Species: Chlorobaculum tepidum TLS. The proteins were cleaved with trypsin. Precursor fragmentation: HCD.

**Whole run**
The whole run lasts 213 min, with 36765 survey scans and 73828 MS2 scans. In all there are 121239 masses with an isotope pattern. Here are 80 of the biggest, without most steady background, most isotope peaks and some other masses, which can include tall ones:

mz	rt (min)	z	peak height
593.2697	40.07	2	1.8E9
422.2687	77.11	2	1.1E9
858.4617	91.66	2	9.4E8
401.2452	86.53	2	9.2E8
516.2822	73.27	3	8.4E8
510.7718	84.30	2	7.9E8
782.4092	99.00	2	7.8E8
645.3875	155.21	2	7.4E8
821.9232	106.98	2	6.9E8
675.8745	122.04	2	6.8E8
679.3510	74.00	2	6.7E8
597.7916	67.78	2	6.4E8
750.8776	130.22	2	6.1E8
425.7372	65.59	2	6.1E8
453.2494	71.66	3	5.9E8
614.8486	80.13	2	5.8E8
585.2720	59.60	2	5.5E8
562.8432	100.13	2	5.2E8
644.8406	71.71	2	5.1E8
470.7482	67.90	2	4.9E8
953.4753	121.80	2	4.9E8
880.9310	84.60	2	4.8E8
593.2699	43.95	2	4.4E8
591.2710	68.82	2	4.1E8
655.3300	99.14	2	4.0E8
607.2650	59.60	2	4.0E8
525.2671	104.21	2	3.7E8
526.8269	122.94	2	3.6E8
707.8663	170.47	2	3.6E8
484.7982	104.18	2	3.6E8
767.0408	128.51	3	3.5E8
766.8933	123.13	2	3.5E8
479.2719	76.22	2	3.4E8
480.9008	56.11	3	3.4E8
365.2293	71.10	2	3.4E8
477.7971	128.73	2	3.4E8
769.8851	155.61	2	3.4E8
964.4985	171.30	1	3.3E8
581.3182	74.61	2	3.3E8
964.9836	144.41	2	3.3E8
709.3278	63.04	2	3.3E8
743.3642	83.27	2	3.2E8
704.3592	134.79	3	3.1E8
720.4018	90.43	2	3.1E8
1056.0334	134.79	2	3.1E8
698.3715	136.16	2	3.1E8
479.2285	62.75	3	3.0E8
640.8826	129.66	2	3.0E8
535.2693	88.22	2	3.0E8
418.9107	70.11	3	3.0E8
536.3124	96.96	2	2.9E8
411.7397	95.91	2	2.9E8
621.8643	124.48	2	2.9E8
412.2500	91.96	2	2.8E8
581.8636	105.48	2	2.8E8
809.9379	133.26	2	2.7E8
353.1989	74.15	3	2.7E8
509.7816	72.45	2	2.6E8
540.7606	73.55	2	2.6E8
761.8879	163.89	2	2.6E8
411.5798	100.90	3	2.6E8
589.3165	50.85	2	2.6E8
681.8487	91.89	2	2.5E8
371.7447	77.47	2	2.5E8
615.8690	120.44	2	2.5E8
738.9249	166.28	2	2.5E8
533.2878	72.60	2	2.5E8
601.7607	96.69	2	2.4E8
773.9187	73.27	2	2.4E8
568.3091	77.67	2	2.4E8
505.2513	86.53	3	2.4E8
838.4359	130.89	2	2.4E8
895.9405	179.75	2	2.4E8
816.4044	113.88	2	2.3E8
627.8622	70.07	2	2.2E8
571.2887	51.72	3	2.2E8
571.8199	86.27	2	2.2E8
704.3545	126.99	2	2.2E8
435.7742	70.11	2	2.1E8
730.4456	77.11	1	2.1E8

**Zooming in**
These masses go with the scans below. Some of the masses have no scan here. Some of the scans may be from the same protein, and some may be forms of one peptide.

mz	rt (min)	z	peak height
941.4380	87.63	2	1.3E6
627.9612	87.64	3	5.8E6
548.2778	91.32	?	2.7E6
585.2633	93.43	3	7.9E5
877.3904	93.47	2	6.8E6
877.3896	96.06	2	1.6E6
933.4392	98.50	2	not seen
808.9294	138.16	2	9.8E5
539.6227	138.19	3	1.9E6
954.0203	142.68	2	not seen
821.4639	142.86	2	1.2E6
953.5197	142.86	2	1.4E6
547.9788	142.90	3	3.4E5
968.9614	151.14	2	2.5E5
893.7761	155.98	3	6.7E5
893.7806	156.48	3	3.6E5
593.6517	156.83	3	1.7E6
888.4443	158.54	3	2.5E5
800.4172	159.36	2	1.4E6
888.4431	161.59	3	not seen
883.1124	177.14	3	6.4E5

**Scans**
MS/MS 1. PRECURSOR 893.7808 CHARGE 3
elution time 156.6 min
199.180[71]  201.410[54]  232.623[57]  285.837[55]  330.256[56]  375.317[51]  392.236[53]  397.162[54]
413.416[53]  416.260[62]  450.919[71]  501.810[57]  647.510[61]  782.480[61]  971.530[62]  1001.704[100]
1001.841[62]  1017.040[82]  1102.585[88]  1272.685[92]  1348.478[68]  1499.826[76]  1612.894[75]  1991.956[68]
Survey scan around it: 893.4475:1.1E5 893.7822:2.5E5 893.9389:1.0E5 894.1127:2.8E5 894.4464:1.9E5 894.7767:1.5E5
Proposed peptides: {"ASMPGM(+15.99)M(+15.99)DTILNLGLNDKTVEGLAR": "weak", "ASM(+15.99)PGMM(+15.99)DTILNLGLNDKTVEGLAR": "very weak", "ASM(+15.99)PGM(+15.99)MDTILNLGLNDKTVEGLAR": "very weak"}
From: Pyruvate, phosphate dikinase (ppd, Q8KBV0)
Interpreted peaks (best match):
199.180[71][?]  201.410[54][?]  232.623[57][?]  285.837[55][?]  330.256[56][?]  375.317[51][?]  392.236[53][?]  397.162[54][?]
413.416[53][?]  416.260[62][y4]  450.919[71][?]  501.810[57][?]  647.510[61][?]  782.480[61][?]  971.530[62][y18++]  1001.704[100][?]
1001.841[62][?]  1017.040[82][?]  1102.585[88][y10]  1272.685[92][y12]  1348.478[68][?]  1499.826[76][?]  1612.894[75][y15]  1991.956[68][?]

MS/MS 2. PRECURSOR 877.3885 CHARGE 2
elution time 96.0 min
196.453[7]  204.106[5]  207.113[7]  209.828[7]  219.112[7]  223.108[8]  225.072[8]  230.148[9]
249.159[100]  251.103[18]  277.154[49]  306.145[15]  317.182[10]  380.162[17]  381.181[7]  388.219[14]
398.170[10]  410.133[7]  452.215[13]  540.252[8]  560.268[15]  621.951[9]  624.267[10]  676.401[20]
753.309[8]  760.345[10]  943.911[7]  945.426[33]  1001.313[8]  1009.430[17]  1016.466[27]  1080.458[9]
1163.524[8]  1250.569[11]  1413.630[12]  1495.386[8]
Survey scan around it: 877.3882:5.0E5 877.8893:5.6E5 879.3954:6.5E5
Proposed peptides: {"YIYSFAGGAAEGDASM(+15.99)K": "strong"}
From: Pyruvate, phosphate dikinase (ppd, Q8KBV0)
Interpreted peaks:
196.453[7][?]  204.106[5][?]  207.113[7][?]  209.828[7][?]  219.112[7][?]  223.108[8][?]  225.072[8][?]  230.148[9][y2-CH4SO]
249.159[100][a2]  251.103[18][?]  277.154[49][b2]  306.145[15][internal SFA]  317.182[10][y3-CH4SO]  380.162[17][internal YSF-H2O]  381.181[7][y3]  388.219[14][y4-CH4SO]
398.170[10][internal YSF]  410.133[7][?]  452.215[13][y4]  540.252[8][?]  560.268[15][y6-CH4SO]  621.951[9][?]  624.267[10][y6]  676.401[20][?]
753.309[8][y7]  760.345[10][y8-CH4SO]  943.911[7][?]  945.426[33][y11-CH4SO]  1001.313[8][?]  1009.430[17][y11]  1016.466[27][y12-CH4SO]  1080.458[9][y12]
1163.524[8][?]  1250.569[11][y14-CH4SO]  1413.630[12][y15-CH4SO]  1495.386[8][?]

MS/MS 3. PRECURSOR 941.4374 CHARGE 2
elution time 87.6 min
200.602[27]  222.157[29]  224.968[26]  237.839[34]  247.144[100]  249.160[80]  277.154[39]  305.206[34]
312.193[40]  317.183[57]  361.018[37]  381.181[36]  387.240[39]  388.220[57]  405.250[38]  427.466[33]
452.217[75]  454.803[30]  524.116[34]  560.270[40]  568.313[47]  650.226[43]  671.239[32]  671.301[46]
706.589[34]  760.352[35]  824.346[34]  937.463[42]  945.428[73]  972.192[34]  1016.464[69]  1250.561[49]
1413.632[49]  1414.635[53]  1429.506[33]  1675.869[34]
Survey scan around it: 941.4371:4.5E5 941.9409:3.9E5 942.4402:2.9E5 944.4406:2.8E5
Against scan 2, this peptide measures about 128.10 Da heavier. Recurring here: that scan's y3 and y4. Moved by the same mass: scan 2's b2 to 405.250 (b3 here).
Proposed peptides: {"KYIYSFAGGAAEGDASM(+15.99)K": "strong"}
From: Pyruvate, phosphate dikinase (ppd, Q8KBV0)
Interpreted peaks:
200.602[27][?]  222.157[29][?]  224.968[26][?]  237.839[34][?]  247.144[100][?]  249.160[80][?]  277.154[39][?]  305.206[34][?]
312.193[40][?]  317.183[57][y3-CH4SO]  361.018[37][?]  381.181[36][y3]  387.240[39][b3-H2O]  388.220[57][b3-NH3]  405.250[38][b3]  427.466[33][?]
452.217[75][y4]  454.803[30][?]  524.116[34][?]  560.270[40][y6-CH4SO]  568.313[47][b4]  650.226[43][?]  671.239[32][?]  671.301[46][?]
706.589[34][?]  760.352[35][y8-CH4SO]  824.346[34][y8]  937.463[42][?]  945.428[73][y11-CH4SO]  972.192[34][?]  1016.464[69][y12-CH4SO]  1250.561[49][y14-CH4SO]
1413.632[49][b14-NH3]  1414.635[53][b14-NH3 iso1]  1429.506[33][?]  1675.869[34][?]

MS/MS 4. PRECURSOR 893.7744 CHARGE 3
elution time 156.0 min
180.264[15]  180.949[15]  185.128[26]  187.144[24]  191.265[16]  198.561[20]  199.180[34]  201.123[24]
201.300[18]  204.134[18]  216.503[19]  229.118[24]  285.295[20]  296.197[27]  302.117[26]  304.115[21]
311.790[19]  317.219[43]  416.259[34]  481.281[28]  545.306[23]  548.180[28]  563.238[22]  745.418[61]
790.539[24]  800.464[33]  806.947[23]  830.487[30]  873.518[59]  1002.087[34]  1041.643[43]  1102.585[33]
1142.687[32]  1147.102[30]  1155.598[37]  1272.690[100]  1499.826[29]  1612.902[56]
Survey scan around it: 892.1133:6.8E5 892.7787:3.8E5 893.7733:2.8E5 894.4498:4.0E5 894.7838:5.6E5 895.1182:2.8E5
Proposed peptides: {"ASMPGM(+15.99)M(+15.99)DTILNLGLNDKTVEGLAR": "weak", "ASM(+15.99)PGM(+15.99)MDTILNLGLNDKTVEGLAR": "very weak", "ASM(+15.99)PGMM(+15.99)DTILNLGLNDKTVEGLAR": "very weak"}
From: Pyruvate, phosphate dikinase (ppd, Q8KBV0)
Interpreted peaks (best match):
180.264[15][?]  180.949[15][?]  185.128[26][?]  187.144[24][?]  191.265[16][?]  198.561[20][?]  199.180[34][?]  201.123[24][?]
201.300[18][?]  204.134[18][?]  216.503[19][?]  229.118[24][?]  285.295[20][?]  296.197[27][?]  302.117[26][internal PGM(+15.99)]  304.115[21][?]
311.790[19][?]  317.219[43][?]  416.259[34][y4]  481.281[28][?]  545.306[23][y5]  548.180[28][?]  563.238[22][?]  745.418[61][y7]
790.539[24][?]  800.464[33][?]  806.947[23][y15++]  830.487[30][?]  873.518[59][y8]  1002.087[34][?]  1041.643[43][?]  1102.585[33][y10]
1142.687[32][?]  1147.102[30][y21++]  1155.598[37][?]  1272.690[100][y12]  1499.826[29][y14]  1612.902[56][y15]

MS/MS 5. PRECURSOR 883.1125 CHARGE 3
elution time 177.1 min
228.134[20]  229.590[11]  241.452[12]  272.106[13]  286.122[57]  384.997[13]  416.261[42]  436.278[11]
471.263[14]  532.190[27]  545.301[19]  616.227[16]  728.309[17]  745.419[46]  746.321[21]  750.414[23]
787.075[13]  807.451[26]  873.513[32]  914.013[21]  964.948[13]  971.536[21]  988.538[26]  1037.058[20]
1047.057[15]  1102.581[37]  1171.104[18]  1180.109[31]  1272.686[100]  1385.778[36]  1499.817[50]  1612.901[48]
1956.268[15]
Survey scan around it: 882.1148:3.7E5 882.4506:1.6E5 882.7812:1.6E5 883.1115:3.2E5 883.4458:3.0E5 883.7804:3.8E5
Proposed peptides: {"ASMPGMMDTILNLGLNDKTVEGLAR": "very strong"}
From: Pyruvate, phosphate dikinase (ppd, Q8KBV0)
Interpreted peaks:
228.134[20][internal LN]  229.590[11][?]  241.452[12][?]  272.106[13][b3-H2O]  286.122[57][internal MPG]  384.997[13][?]  416.261[42][y4]  436.278[11][?]
471.263[14][?]  532.190[27][internal PGMMD]  545.301[19][y5]  616.227[16][?]  728.309[17][?]  745.419[46][y7]  746.321[21][?]  750.414[23][y14++]
787.075[13][?]  807.451[26][?]  873.513[32][y8]  914.013[21][y17++]  964.948[13][?]  971.536[21][y18++]  988.538[26][y9]  1037.058[20][y19++]
1047.057[15][?]  1102.581[37][y10]  1171.104[18][y22-NH3++]  1180.109[31][?]  1272.686[100][y12]  1385.778[36][y13]  1499.817[50][y14]  1612.901[48][y15]
1956.268[15][?]

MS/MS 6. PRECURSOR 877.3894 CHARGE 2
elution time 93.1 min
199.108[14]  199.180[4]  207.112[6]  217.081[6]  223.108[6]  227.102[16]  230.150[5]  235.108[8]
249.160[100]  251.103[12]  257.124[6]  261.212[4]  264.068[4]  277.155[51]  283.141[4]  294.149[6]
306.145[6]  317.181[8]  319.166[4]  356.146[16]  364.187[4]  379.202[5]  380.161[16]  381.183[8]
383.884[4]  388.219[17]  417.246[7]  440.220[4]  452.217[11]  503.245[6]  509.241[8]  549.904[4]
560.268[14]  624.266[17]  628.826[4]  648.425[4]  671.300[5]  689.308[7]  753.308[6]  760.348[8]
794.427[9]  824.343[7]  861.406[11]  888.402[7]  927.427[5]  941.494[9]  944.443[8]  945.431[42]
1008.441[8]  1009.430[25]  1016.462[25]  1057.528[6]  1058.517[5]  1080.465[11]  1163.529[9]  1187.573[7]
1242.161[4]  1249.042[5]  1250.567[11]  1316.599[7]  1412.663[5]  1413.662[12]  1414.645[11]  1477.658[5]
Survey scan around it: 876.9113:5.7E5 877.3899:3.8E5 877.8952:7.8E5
Same precursor as scan 2, but 3 min earlier. Shared peaks include that scan's b2, y3, y4, y6, y7, y11 and y12.
Proposed peptides: {"YIYSFAGGAAEGDASM(+15.99)K": "very strong"}
From: Pyruvate, phosphate dikinase (ppd, Q8KBV0)
Interpreted peaks:
199.108[14][?]  199.180[4][?]  207.112[6][?]  217.081[6][?]  223.108[6][?]  227.102[16][?]  230.150[5][y2-CH4SO]  235.108[8][?]
249.160[100][a2]  251.103[12][?]  257.124[6][internal AGGA]  261.212[4][?]  264.068[4][?]  277.155[51][b2]  283.141[4][?]  294.149[6][y2]
306.145[6][internal SFA]  317.181[8][y3-CH4SO]  319.166[4][?]  356.146[16][?]  364.187[4][internal IYS]  379.202[5][?]  380.161[16][?]  381.183[8][y3]
383.884[4][?]  388.219[17][y4-CH4SO]  417.246[7][?]  440.220[4][b3]  452.217[11][y4]  503.245[6][y5-CH4SO]  509.241[8][b4-H2O]  549.904[4][?]
560.268[14][y6-CH4SO]  624.266[17][y6]  628.826[4][?]  648.425[4][?]  671.300[5][?]  689.308[7][y7-CH4SO]  753.308[6][y7]  760.348[8][y8-CH4SO]
794.427[9][?]  824.343[7][y8]  861.406[11][?]  888.402[7][y10-CH4SO]  927.427[5][?]  941.494[9][?]  944.443[8][?]  945.431[42][y11-CH4SO]
1008.441[8][?]  1009.430[25][y11]  1016.462[25][y12-CH4SO]  1057.528[6][?]  1058.517[5][?]  1080.465[11][y12]  1163.529[9][y13-CH4SO]  1187.573[7][?]
1242.161[4][?]  1249.042[5][?]  1250.567[11][?]  1316.599[7][?]  1412.663[5][?]  1413.662[12][?]  1414.645[11][?]  1477.658[5][?]
Likely also present: YLPEEIM(+15.99)SNQDLER, 2+, precursor 876.91. Ions: y3 417.246, y7 861.406, y8 1008.441, y10 1250.567

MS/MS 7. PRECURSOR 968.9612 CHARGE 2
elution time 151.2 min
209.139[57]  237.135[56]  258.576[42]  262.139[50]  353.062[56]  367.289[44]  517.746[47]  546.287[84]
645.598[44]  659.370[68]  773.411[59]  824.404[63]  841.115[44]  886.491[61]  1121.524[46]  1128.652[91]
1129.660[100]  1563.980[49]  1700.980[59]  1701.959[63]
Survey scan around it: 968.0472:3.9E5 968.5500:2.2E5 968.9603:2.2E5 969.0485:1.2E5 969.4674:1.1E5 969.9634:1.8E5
Proposed peptides: {"ASMPGMM(+15.99)DTILNLGLNDK": "weak", "ASMPGM(+15.99)MDTILNLGLNDK": "very weak"}
From: Pyruvate, phosphate dikinase (ppd, Q8KBV0)
Interpreted peaks (best match):
209.139[57][?]  237.135[56][?]  258.576[42][?]  262.139[50][y2]  353.062[56][?]  367.289[44][?]  517.746[47][?]  546.287[84][y5]
645.598[44][?]  659.370[68][y6]  773.411[59][y7]  824.404[63][y15++]  841.115[44][?]  886.491[61][y8]  1121.524[46][?]  1128.652[91][?]
1129.660[100][?]  1563.980[49][?]  1700.980[59][?]  1701.959[63][?]

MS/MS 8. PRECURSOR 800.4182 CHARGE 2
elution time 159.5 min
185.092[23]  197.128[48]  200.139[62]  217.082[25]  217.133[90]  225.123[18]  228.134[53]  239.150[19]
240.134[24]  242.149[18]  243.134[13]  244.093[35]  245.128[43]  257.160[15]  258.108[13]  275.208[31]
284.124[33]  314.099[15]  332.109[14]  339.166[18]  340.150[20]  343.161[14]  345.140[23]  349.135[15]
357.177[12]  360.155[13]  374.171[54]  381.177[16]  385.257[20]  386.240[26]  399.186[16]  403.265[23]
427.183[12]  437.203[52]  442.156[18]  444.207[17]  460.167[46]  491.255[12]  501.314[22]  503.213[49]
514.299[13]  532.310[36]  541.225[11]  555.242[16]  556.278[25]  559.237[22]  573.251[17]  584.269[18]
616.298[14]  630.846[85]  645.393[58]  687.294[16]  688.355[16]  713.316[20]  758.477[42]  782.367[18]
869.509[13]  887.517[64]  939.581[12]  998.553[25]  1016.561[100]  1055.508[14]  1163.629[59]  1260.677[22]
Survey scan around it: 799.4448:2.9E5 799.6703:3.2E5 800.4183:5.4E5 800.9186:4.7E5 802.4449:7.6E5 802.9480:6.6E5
Proposed peptides: {"(-17.03)-QIDPFEEILEQKK": "very strong"}
From: Pyruvate, phosphate dikinase (ppd, Q8KBV0)
Interpreted peaks:
185.092[23][?]  197.128[48][a2]  200.139[62][?]  217.082[25][?]  217.133[90][internal PF-CO]  225.123[18][b2]  228.134[53][?]  239.150[19][?]
240.134[24][?]  242.149[18][?]  243.134[13][internal EI]  244.093[35][?]  245.128[43][internal PF]  257.160[15][internal QK]  258.108[13][internal EQ]  275.208[31][y2]
284.124[33][?]  314.099[15][?]  332.109[14][?]  339.166[18][?]  340.150[20][b3]  343.161[14][?]  345.140[23][?]  349.135[15][?]
357.177[12][?]  360.155[13][internal DPF]  374.171[54][internal PFE]  381.177[16][?]  385.257[20][y3-H2O]  386.240[26][y3-NH3]  399.186[16][?]  403.265[23][y3]
427.183[12][?]  437.203[52][b4]  442.156[18][?]  444.207[17][?]  460.167[46][?]  491.255[12][?]  501.314[22][?]  503.213[49][internal PFEE]
514.299[13][y4-H2O]  532.310[36][y4]  541.225[11][?]  555.242[16][?]  556.278[25][a5]  559.237[22][?]  573.251[17][?]  584.269[18][b5]
616.298[14][internal PFEEI]  630.846[85][y10++]  645.393[58][y5]  687.294[16][?]  688.355[16][y11++]  713.316[20][b6]  758.477[42][y6]  782.367[18][?]
869.509[13][y7-H2O]  887.517[64][y7]  939.581[12][?]  998.553[25][y8-H2O]  1016.561[100][y8]  1055.508[14][?]  1163.629[59][y9]  1260.677[22][y10]

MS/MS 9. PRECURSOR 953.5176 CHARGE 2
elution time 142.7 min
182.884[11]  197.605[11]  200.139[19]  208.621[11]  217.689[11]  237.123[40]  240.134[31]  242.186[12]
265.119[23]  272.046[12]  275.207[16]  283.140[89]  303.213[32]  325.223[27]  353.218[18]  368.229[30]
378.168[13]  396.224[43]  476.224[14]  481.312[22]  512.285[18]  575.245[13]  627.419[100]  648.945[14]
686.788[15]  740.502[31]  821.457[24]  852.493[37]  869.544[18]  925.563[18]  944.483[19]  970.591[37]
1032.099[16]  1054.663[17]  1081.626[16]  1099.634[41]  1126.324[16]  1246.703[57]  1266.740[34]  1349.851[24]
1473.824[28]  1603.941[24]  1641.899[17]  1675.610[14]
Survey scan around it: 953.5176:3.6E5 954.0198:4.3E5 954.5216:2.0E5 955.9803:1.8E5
Proposed peptides: {"TYPANLFETEIPAALKK": "very strong"}
From: Pyruvate, phosphate dikinase (ppd, Q8KBV0)
Interpreted peaks:
182.884[11][?]  197.605[11][?]  200.139[19][?]  208.621[11][?]  217.689[11][?]  237.123[40][a2]  240.134[31][internal PAA]  242.186[12][?]
265.119[23][b2]  272.046[12][?]  275.207[16][y2]  283.140[89][internal PAN]  303.213[32][?]  325.223[27][?]  353.218[18][internal IPAA]  368.229[30][?]
378.168[13][internal FET]  396.224[43][internal PANL]  476.224[14][?]  481.312[22][internal PAALK]  512.285[18][?]  575.245[13][?]  627.419[100][y6]  648.945[14][?]
686.788[15][?]  740.502[31][y7]  821.457[24][y15++]  852.493[37][?]  869.544[18][y8]  925.563[18][?]  944.483[19][?]  970.591[37][y9]
1032.099[16][?]  1054.663[17][?]  1081.626[16][y10-H2O]  1099.634[41][y10]  1126.324[16][?]  1246.703[57][y11]  1266.740[34][?]  1349.851[24][?]
1473.824[28][y13]  1603.941[24][?]  1641.899[17][?]  1675.610[14][?]

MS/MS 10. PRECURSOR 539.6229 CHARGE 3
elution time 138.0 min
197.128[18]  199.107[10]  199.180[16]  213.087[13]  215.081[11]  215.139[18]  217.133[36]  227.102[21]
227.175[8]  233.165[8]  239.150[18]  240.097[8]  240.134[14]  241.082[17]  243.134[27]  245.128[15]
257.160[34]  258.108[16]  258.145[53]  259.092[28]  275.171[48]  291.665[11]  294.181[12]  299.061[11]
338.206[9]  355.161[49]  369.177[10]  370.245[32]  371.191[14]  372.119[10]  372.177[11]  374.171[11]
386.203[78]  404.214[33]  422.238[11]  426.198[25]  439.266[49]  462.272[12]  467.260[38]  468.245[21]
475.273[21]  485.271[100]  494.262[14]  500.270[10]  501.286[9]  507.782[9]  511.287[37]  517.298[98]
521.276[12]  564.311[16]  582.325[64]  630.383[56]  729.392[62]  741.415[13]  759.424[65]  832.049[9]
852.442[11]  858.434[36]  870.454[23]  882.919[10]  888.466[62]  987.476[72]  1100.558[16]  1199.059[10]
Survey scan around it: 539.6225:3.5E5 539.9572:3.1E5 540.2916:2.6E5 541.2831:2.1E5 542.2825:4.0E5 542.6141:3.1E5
Proposed peptides: {"KQIDPFEEILEQK": "very strong"}
From: Pyruvate, phosphate dikinase (ppd, Q8KBV0)
Interpreted peaks:
197.128[18][?]  199.107[10][?]  199.180[16][internal IL-CO]  213.087[13][internal DP]  215.081[11][?]  215.139[18][internal EI-CO]  217.133[36][internal PF-CO]  227.102[21][?]
227.175[8][internal IL]  233.165[8][?]  239.150[18][b2-H2O]  240.097[8][internal EQ-H2O]  240.134[14][b2-NH3]  241.082[17][internal EE-H2O]  243.134[27][internal EI]  245.128[15][internal PF]
257.160[34][b2]  258.108[16][internal EQ]  258.145[53][y2-NH3]  259.092[28][internal EE]  275.171[48][y2]  291.665[11][b5++]  294.181[12][?]  299.061[11][?]
338.206[9][?]  355.161[49][?]  369.177[10][?]  370.245[32][b3]  371.191[14][internal LEQ]  372.119[10][?]  372.177[11][internal EEI]  374.171[11][internal PFE]
386.203[78][y3-H2O]  404.214[33][y3]  422.238[11][?]  426.198[25][?]  439.266[49][?]  462.272[12][?]  467.260[38][b4-H2O]  468.245[21][b4-NH3]
475.273[21][?]  485.271[100][b4]  494.262[14][?]  500.270[10][y4-NH3]  501.286[9][?]  507.782[9][?]  511.287[37][?]  517.298[98][y4]
521.276[12][?]  564.311[16][b5-H2O]  582.325[64][b5]  630.383[56][y5]  729.392[62][b6]  741.415[13][y6-H2O]  759.424[65][y6]  832.049[9][?]
852.442[11][?]  858.434[36][b7]  870.454[23][y7-H2O]  882.919[10][?]  888.466[62][y7]  987.476[72][b8]  1100.558[16][b9]  1199.059[10][?]

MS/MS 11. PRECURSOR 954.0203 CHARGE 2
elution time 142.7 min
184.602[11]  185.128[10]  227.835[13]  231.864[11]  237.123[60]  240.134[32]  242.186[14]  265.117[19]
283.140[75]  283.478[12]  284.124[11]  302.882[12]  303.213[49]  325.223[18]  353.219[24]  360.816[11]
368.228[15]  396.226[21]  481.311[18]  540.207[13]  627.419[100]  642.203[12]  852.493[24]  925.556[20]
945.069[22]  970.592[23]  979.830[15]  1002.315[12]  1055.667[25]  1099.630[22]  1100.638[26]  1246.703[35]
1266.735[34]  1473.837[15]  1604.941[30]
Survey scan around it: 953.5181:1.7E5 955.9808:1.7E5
Proposed peptides: {"TYPANLFETEIPAALKK picked at isotope +1": "strong"}
From: Pyruvate, phosphate dikinase (ppd, Q8KBV0)
Interpreted peaks:
184.602[11][?]  185.128[10][?]  227.835[13][?]  231.864[11][?]  237.123[60][a2]  240.134[32][internal PAA]  242.186[14][?]  265.117[19][b2]
283.140[75][internal PAN]  283.478[12][?]  284.124[11][?]  302.882[12][?]  303.213[49][?]  325.223[18][?]  353.219[24][internal IPAA]  360.816[11][?]
368.228[15][?]  396.226[21][internal PANL]  481.311[18][internal PAALK]  540.207[13][?]  627.419[100][y6]  642.203[12][?]  852.493[24][?]  925.556[20][?]
945.069[22][?]  970.592[23][y9]  979.830[15][?]  1002.315[12][?]  1055.667[25][?]  1099.630[22][y10]  1100.638[26][y10 iso1]  1246.703[35][y11]
1266.735[34][?]  1473.837[15][y13]  1604.941[30][?]

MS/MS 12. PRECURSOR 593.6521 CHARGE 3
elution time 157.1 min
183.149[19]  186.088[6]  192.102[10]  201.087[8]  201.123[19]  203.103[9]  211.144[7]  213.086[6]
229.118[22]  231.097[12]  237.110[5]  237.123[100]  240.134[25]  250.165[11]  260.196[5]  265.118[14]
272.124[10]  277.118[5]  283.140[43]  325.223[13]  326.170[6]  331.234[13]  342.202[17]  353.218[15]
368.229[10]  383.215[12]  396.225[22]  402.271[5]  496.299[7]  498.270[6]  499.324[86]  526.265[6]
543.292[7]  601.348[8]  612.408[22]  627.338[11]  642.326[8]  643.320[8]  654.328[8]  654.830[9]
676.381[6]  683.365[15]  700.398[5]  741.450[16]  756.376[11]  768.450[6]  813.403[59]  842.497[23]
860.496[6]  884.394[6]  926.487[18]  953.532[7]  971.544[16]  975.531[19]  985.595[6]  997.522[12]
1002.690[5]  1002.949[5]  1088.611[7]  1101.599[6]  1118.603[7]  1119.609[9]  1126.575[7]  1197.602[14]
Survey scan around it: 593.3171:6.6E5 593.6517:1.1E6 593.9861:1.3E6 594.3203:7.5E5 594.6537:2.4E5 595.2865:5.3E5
Proposed peptides: {"TYPANLFETEIPAALK picked at isotope +1": "very strong"}
From: Pyruvate, phosphate dikinase (ppd, Q8KBV0)
Interpreted peaks:
183.149[19][?]  186.088[6][?]  192.102[10][?]  201.087[8][?]  201.123[19][?]  203.103[9][?]  211.144[7][?]  213.086[6][?]
229.118[22][?]  231.097[12][?]  237.110[5][?]  237.123[100][a2]  240.134[25][internal PAA]  250.165[11][y5++]  260.196[5][y2]  265.118[14][b2]
272.124[10][?]  277.118[5][?]  283.140[43][internal PAN]  325.223[13][?]  326.170[6][?]  331.234[13][y3]  342.202[17][?]  353.218[15][internal IPAA]
368.229[10][?]  383.215[12][?]  396.225[22][internal PANL]  402.271[5][y4]  496.299[7][?]  498.270[6][?]  499.324[86][y5]  526.265[6][?]
543.292[7][internal PANLF]  601.348[8][?]  612.408[22][y6]  627.338[11][?]  642.326[8][b6-H2O]  643.320[8][?]  654.328[8][?]  654.830[9][?]
676.381[6][?]  683.365[15][?]  700.398[5][?]  741.450[16][y7]  756.376[11][?]  768.450[6][?]  813.403[59][?]  842.497[23][y8]
860.496[6][?]  884.394[6][?]  926.487[18][?]  953.532[7][y9-H2O]  971.544[16][y9]  975.531[19][?]  985.595[6][?]  997.522[12][?]
1002.690[5][?]  1002.949[5][?]  1088.611[7][?]  1101.599[6][?]  1118.603[7][y10]  1119.609[9][y10 iso1]  1126.575[7][?]  1197.602[14][?]

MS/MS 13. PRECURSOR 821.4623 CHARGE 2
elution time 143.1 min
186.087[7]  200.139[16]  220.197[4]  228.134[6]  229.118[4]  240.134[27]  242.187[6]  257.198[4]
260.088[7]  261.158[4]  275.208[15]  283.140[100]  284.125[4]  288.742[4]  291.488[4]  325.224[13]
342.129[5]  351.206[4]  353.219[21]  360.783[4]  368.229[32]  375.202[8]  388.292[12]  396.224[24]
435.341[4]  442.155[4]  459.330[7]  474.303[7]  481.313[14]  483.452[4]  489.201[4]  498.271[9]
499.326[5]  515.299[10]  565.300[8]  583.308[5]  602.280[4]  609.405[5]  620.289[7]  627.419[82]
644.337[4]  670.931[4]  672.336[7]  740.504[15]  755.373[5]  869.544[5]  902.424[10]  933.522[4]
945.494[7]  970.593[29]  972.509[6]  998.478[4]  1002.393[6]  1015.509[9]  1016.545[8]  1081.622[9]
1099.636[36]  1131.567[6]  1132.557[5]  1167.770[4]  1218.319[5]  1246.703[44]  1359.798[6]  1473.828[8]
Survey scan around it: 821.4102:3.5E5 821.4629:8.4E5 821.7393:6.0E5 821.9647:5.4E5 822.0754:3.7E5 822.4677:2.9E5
Relative to scan 9, the neutral mass is about 264.11 Da lighter. The two peak together, so the shorter may have broken off the longer in the ion source. Recurring here: that scan's y2, y6, y7, y8, y9, y10, y11 and y13.
Proposed peptides: {"PANLFETEIPAALKK": "very strong"}
From: Pyruvate, phosphate dikinase (ppd, Q8KBV0)
Interpreted peaks:
186.087[7][internal AN]  200.139[16][internal NL-CO]  220.197[4][?]  228.134[6][internal NL]  229.118[4][?]  240.134[27][internal PAA]  242.187[6][internal LK]  257.198[4][y2-H2O]
260.088[7][?]  261.158[4][internal LF]  275.208[15][y2]  283.140[100][b3]  284.125[4][?]  288.742[4][?]  291.488[4][?]  325.224[13][?]
342.129[5][?]  351.206[4][?]  353.219[21][internal IPAA]  360.783[4][?]  368.229[32][a4]  375.202[8][internal NLF]  388.292[12][y3]  396.224[24][b4]
435.341[4][?]  442.155[4][?]  459.330[7][y4]  474.303[7][?]  481.313[14][internal PAALK]  483.452[4][?]  489.201[4][?]  498.271[9][?]
499.326[5][?]  515.299[10][?]  565.300[8][?]  583.308[5][?]  602.280[4][?]  609.405[5][?]  620.289[7][?]  627.419[82][y6]
644.337[4][a6]  670.931[4][?]  672.336[7][b6]  740.504[15][y7]  755.373[5][b7-H2O]  869.544[5][y8]  902.424[10][b8]  933.522[4][?]
945.494[7][?]  970.593[29][y9]  972.509[6][?]  998.478[4][b9-NH3]  1002.393[6][?]  1015.509[9][b9]  1016.545[8][?]  1081.622[9][y10-H2O]
1099.636[36][y10]  1131.567[6][?]  1132.557[5][?]  1167.770[4][?]  1218.319[5][?]  1246.703[44][y11]  1359.798[6][y12]  1473.828[8][y13]

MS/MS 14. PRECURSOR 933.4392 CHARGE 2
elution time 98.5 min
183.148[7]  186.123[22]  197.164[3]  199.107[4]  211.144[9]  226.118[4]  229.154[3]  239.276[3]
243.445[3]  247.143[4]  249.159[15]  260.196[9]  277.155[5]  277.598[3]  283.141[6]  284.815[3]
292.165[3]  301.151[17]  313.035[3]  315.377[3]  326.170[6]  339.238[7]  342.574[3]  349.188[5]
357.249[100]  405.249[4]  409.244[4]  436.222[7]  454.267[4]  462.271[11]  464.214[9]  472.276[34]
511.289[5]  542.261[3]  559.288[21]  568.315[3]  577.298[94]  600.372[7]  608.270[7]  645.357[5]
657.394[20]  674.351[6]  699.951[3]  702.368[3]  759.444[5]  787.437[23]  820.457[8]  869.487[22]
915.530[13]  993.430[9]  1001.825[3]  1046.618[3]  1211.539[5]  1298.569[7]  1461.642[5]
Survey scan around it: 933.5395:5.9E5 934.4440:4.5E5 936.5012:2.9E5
Compared with scan 3, the neutral mass is about 16.00 Da lighter. Shared peaks include that scan's b3 and b4. Shifted by that mass: that scan's y4 to 436.222.
Proposed peptides: {"KYIYSFAGGAAEGDASMK": "strong"}
From: Pyruvate, phosphate dikinase (ppd, Q8KBV0)
Interpreted peaks:
183.148[7][?]  186.123[22][?]  197.164[3][?]  199.107[4][?]  211.144[9][?]  226.118[4][?]  229.154[3][?]  239.276[3][?]
243.445[3][?]  247.143[4][?]  249.159[15][?]  260.196[9][?]  277.155[5][?]  277.598[3][?]  283.141[6][?]  284.815[3][?]
292.165[3][b2]  301.151[17][?]  313.035[3][?]  315.377[3][?]  326.170[6][?]  339.238[7][?]  342.574[3][?]  349.188[5][?]
357.249[100][?]  405.249[4][b3]  409.244[4][?]  436.222[7][y4]  454.267[4][?]  462.271[11][?]  464.214[9][?]  472.276[34][?]
511.289[5][?]  542.261[3][?]  559.288[21][?]  568.315[3][b4]  577.298[94][?]  600.372[7][?]  608.270[7][y6]  645.357[5][?]
657.394[20][?]  674.351[6][?]  699.951[3][?]  702.368[3][?]  759.444[5][?]  787.437[23][?]  820.457[8][?]  869.487[22][?]
915.530[13][?]  993.430[9][y11]  1001.825[3][?]  1046.618[3][?]  1211.539[5][y13]  1298.569[7][y14]  1461.642[5][y15]

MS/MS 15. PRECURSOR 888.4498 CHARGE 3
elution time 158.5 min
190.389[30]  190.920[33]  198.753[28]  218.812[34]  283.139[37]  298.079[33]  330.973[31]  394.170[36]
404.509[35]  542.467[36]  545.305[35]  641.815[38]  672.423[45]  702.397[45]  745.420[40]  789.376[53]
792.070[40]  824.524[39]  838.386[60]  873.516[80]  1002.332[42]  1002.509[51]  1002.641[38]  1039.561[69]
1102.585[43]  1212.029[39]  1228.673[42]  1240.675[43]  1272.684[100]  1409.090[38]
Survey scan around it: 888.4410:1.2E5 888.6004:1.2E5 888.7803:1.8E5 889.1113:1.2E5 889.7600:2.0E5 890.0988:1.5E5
Proposed peptides: {"ASMPGMM(+15.99)DTILNLGLNDKTVEGLAR": "very weak", "ASMPGM(+15.99)MDTILNLGLNDKTVEGLAR": "very weak", "ASM(+15.99)PGMMDTILNLGLNDKTVEGLAR": "very weak"}
From: Pyruvate, phosphate dikinase (ppd, Q8KBV0), if the peptide is right
Interpreted peaks (best match):
190.389[30][?]  190.920[33][?]  198.753[28][?]  218.812[34][?]  283.139[37][?]  298.079[33][?]  330.973[31][?]  394.170[36][?]
404.509[35][?]  542.467[36][?]  545.305[35][y5]  641.815[38][?]  672.423[45][?]  702.397[45][?]  745.420[40][y7]  789.376[53][?]
792.070[40][y22+++]  824.524[39][?]  838.386[60][?]  873.516[80][y8]  1002.332[42][?]  1002.509[51][?]  1002.641[38][?]  1039.561[69][?]
1102.585[43][y10]  1212.029[39][?]  1228.673[42][?]  1240.675[43][?]  1272.684[100][y12]  1409.090[38][?]

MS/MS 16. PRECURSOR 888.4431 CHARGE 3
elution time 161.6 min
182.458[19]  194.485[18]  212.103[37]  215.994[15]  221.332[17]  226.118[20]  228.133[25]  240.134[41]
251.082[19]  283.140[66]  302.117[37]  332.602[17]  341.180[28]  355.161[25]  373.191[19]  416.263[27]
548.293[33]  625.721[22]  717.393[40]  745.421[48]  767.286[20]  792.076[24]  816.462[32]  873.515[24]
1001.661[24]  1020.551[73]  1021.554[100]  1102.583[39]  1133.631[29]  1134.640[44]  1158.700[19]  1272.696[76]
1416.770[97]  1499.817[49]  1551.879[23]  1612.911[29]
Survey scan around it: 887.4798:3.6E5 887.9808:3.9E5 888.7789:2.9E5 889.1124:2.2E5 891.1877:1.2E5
Proposed peptides: {"ASMPGMM(+15.99)DTILNLGLNDKTVEGLAR": "weak", "ASMPGM(+15.99)MDTILNLGLNDKTVEGLAR": "very weak", "ASM(+15.99)PGMMDTILNLGLNDKTVEGLAR": "very weak"}
From: Pyruvate, phosphate dikinase (ppd, Q8KBV0)
Interpreted peaks (best match):
182.458[19][?]  194.485[18][?]  212.103[37][?]  215.994[15][?]  221.332[17][?]  226.118[20][?]  228.133[25][?]  240.134[41][?]
251.082[19][?]  283.140[66][?]  302.117[37][?]  332.602[17][?]  341.180[28][?]  355.161[25][?]  373.191[19][?]  416.263[27][y4]
548.293[33][?]  625.721[22][?]  717.393[40][?]  745.421[48][y7]  767.286[20][?]  792.076[24][y22+++]  816.462[32][?]  873.515[24][y8]
1001.661[24][?]  1020.551[73][?]  1021.554[100][?]  1102.583[39][y10]  1133.631[29][?]  1134.640[44][?]  1158.700[19][?]  1272.696[76][y12]
1416.770[97][?]  1499.817[49][y14]  1551.879[23][?]  1612.911[29][y15]

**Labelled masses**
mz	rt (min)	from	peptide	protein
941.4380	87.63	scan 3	KYIYSFAGGAAEGDASM(+15.99)K	ppd
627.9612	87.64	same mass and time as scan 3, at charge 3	KYIYSFAGGAAEGDASM(+15.99)K	ppd
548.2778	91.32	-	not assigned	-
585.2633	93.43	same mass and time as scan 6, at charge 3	YIYSFAGGAAEGDASM(+15.99)K	ppd
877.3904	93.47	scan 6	YIYSFAGGAAEGDASM(+15.99)K	ppd
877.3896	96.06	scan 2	YIYSFAGGAAEGDASM(+15.99)K	ppd
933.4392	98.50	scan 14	KYIYSFAGGAAEGDASMK	ppd
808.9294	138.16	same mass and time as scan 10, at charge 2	KQIDPFEEILEQK	ppd
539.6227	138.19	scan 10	KQIDPFEEILEQK	ppd
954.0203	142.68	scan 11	TYPANLFETEIPAALKK picked at isotope +1	ppd
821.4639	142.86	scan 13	PANLFETEIPAALKK	ppd
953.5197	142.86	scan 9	TYPANLFETEIPAALKK	ppd
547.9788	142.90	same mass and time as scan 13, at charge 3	PANLFETEIPAALKK	ppd
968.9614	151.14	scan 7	ASMPGMM(+15.99)DTILNLGLNDK (site uncertain)	ppd
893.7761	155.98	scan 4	ASMPGM(+15.99)M(+15.99)DTILNLGLNDKTVEGLAR (site uncertain)	ppd
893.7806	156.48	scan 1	ASMPGM(+15.99)M(+15.99)DTILNLGLNDKTVEGLAR (site uncertain)	ppd
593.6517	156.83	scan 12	TYPANLFETEIPAALK picked at isotope +1	ppd
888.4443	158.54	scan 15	ASMPGMM(+15.99)DTILNLGLNDKTVEGLAR (only a guess)	ppd, if the peptide is right
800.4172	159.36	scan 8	(-17.03)-QIDPFEEILEQKK	ppd
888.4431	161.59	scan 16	ASMPGMM(+15.99)DTILNLGLNDKTVEGLAR (site uncertain)	ppd
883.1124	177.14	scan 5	ASMPGMMDTILNLGLNDKTVEGLAR	ppd

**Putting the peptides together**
- Scans 1, 2, 3, 4, 5, 6, 7, 8, 9, 10, 11, 12, 13, 14 and 16: 9 peptides of Pyruvate, phosphate dikinase (ppd, Q8KBV0). These scans cover residues 15-32, 72-88, 114-138 and 170-183 of its 915 residues. Scan 15 may belong here too.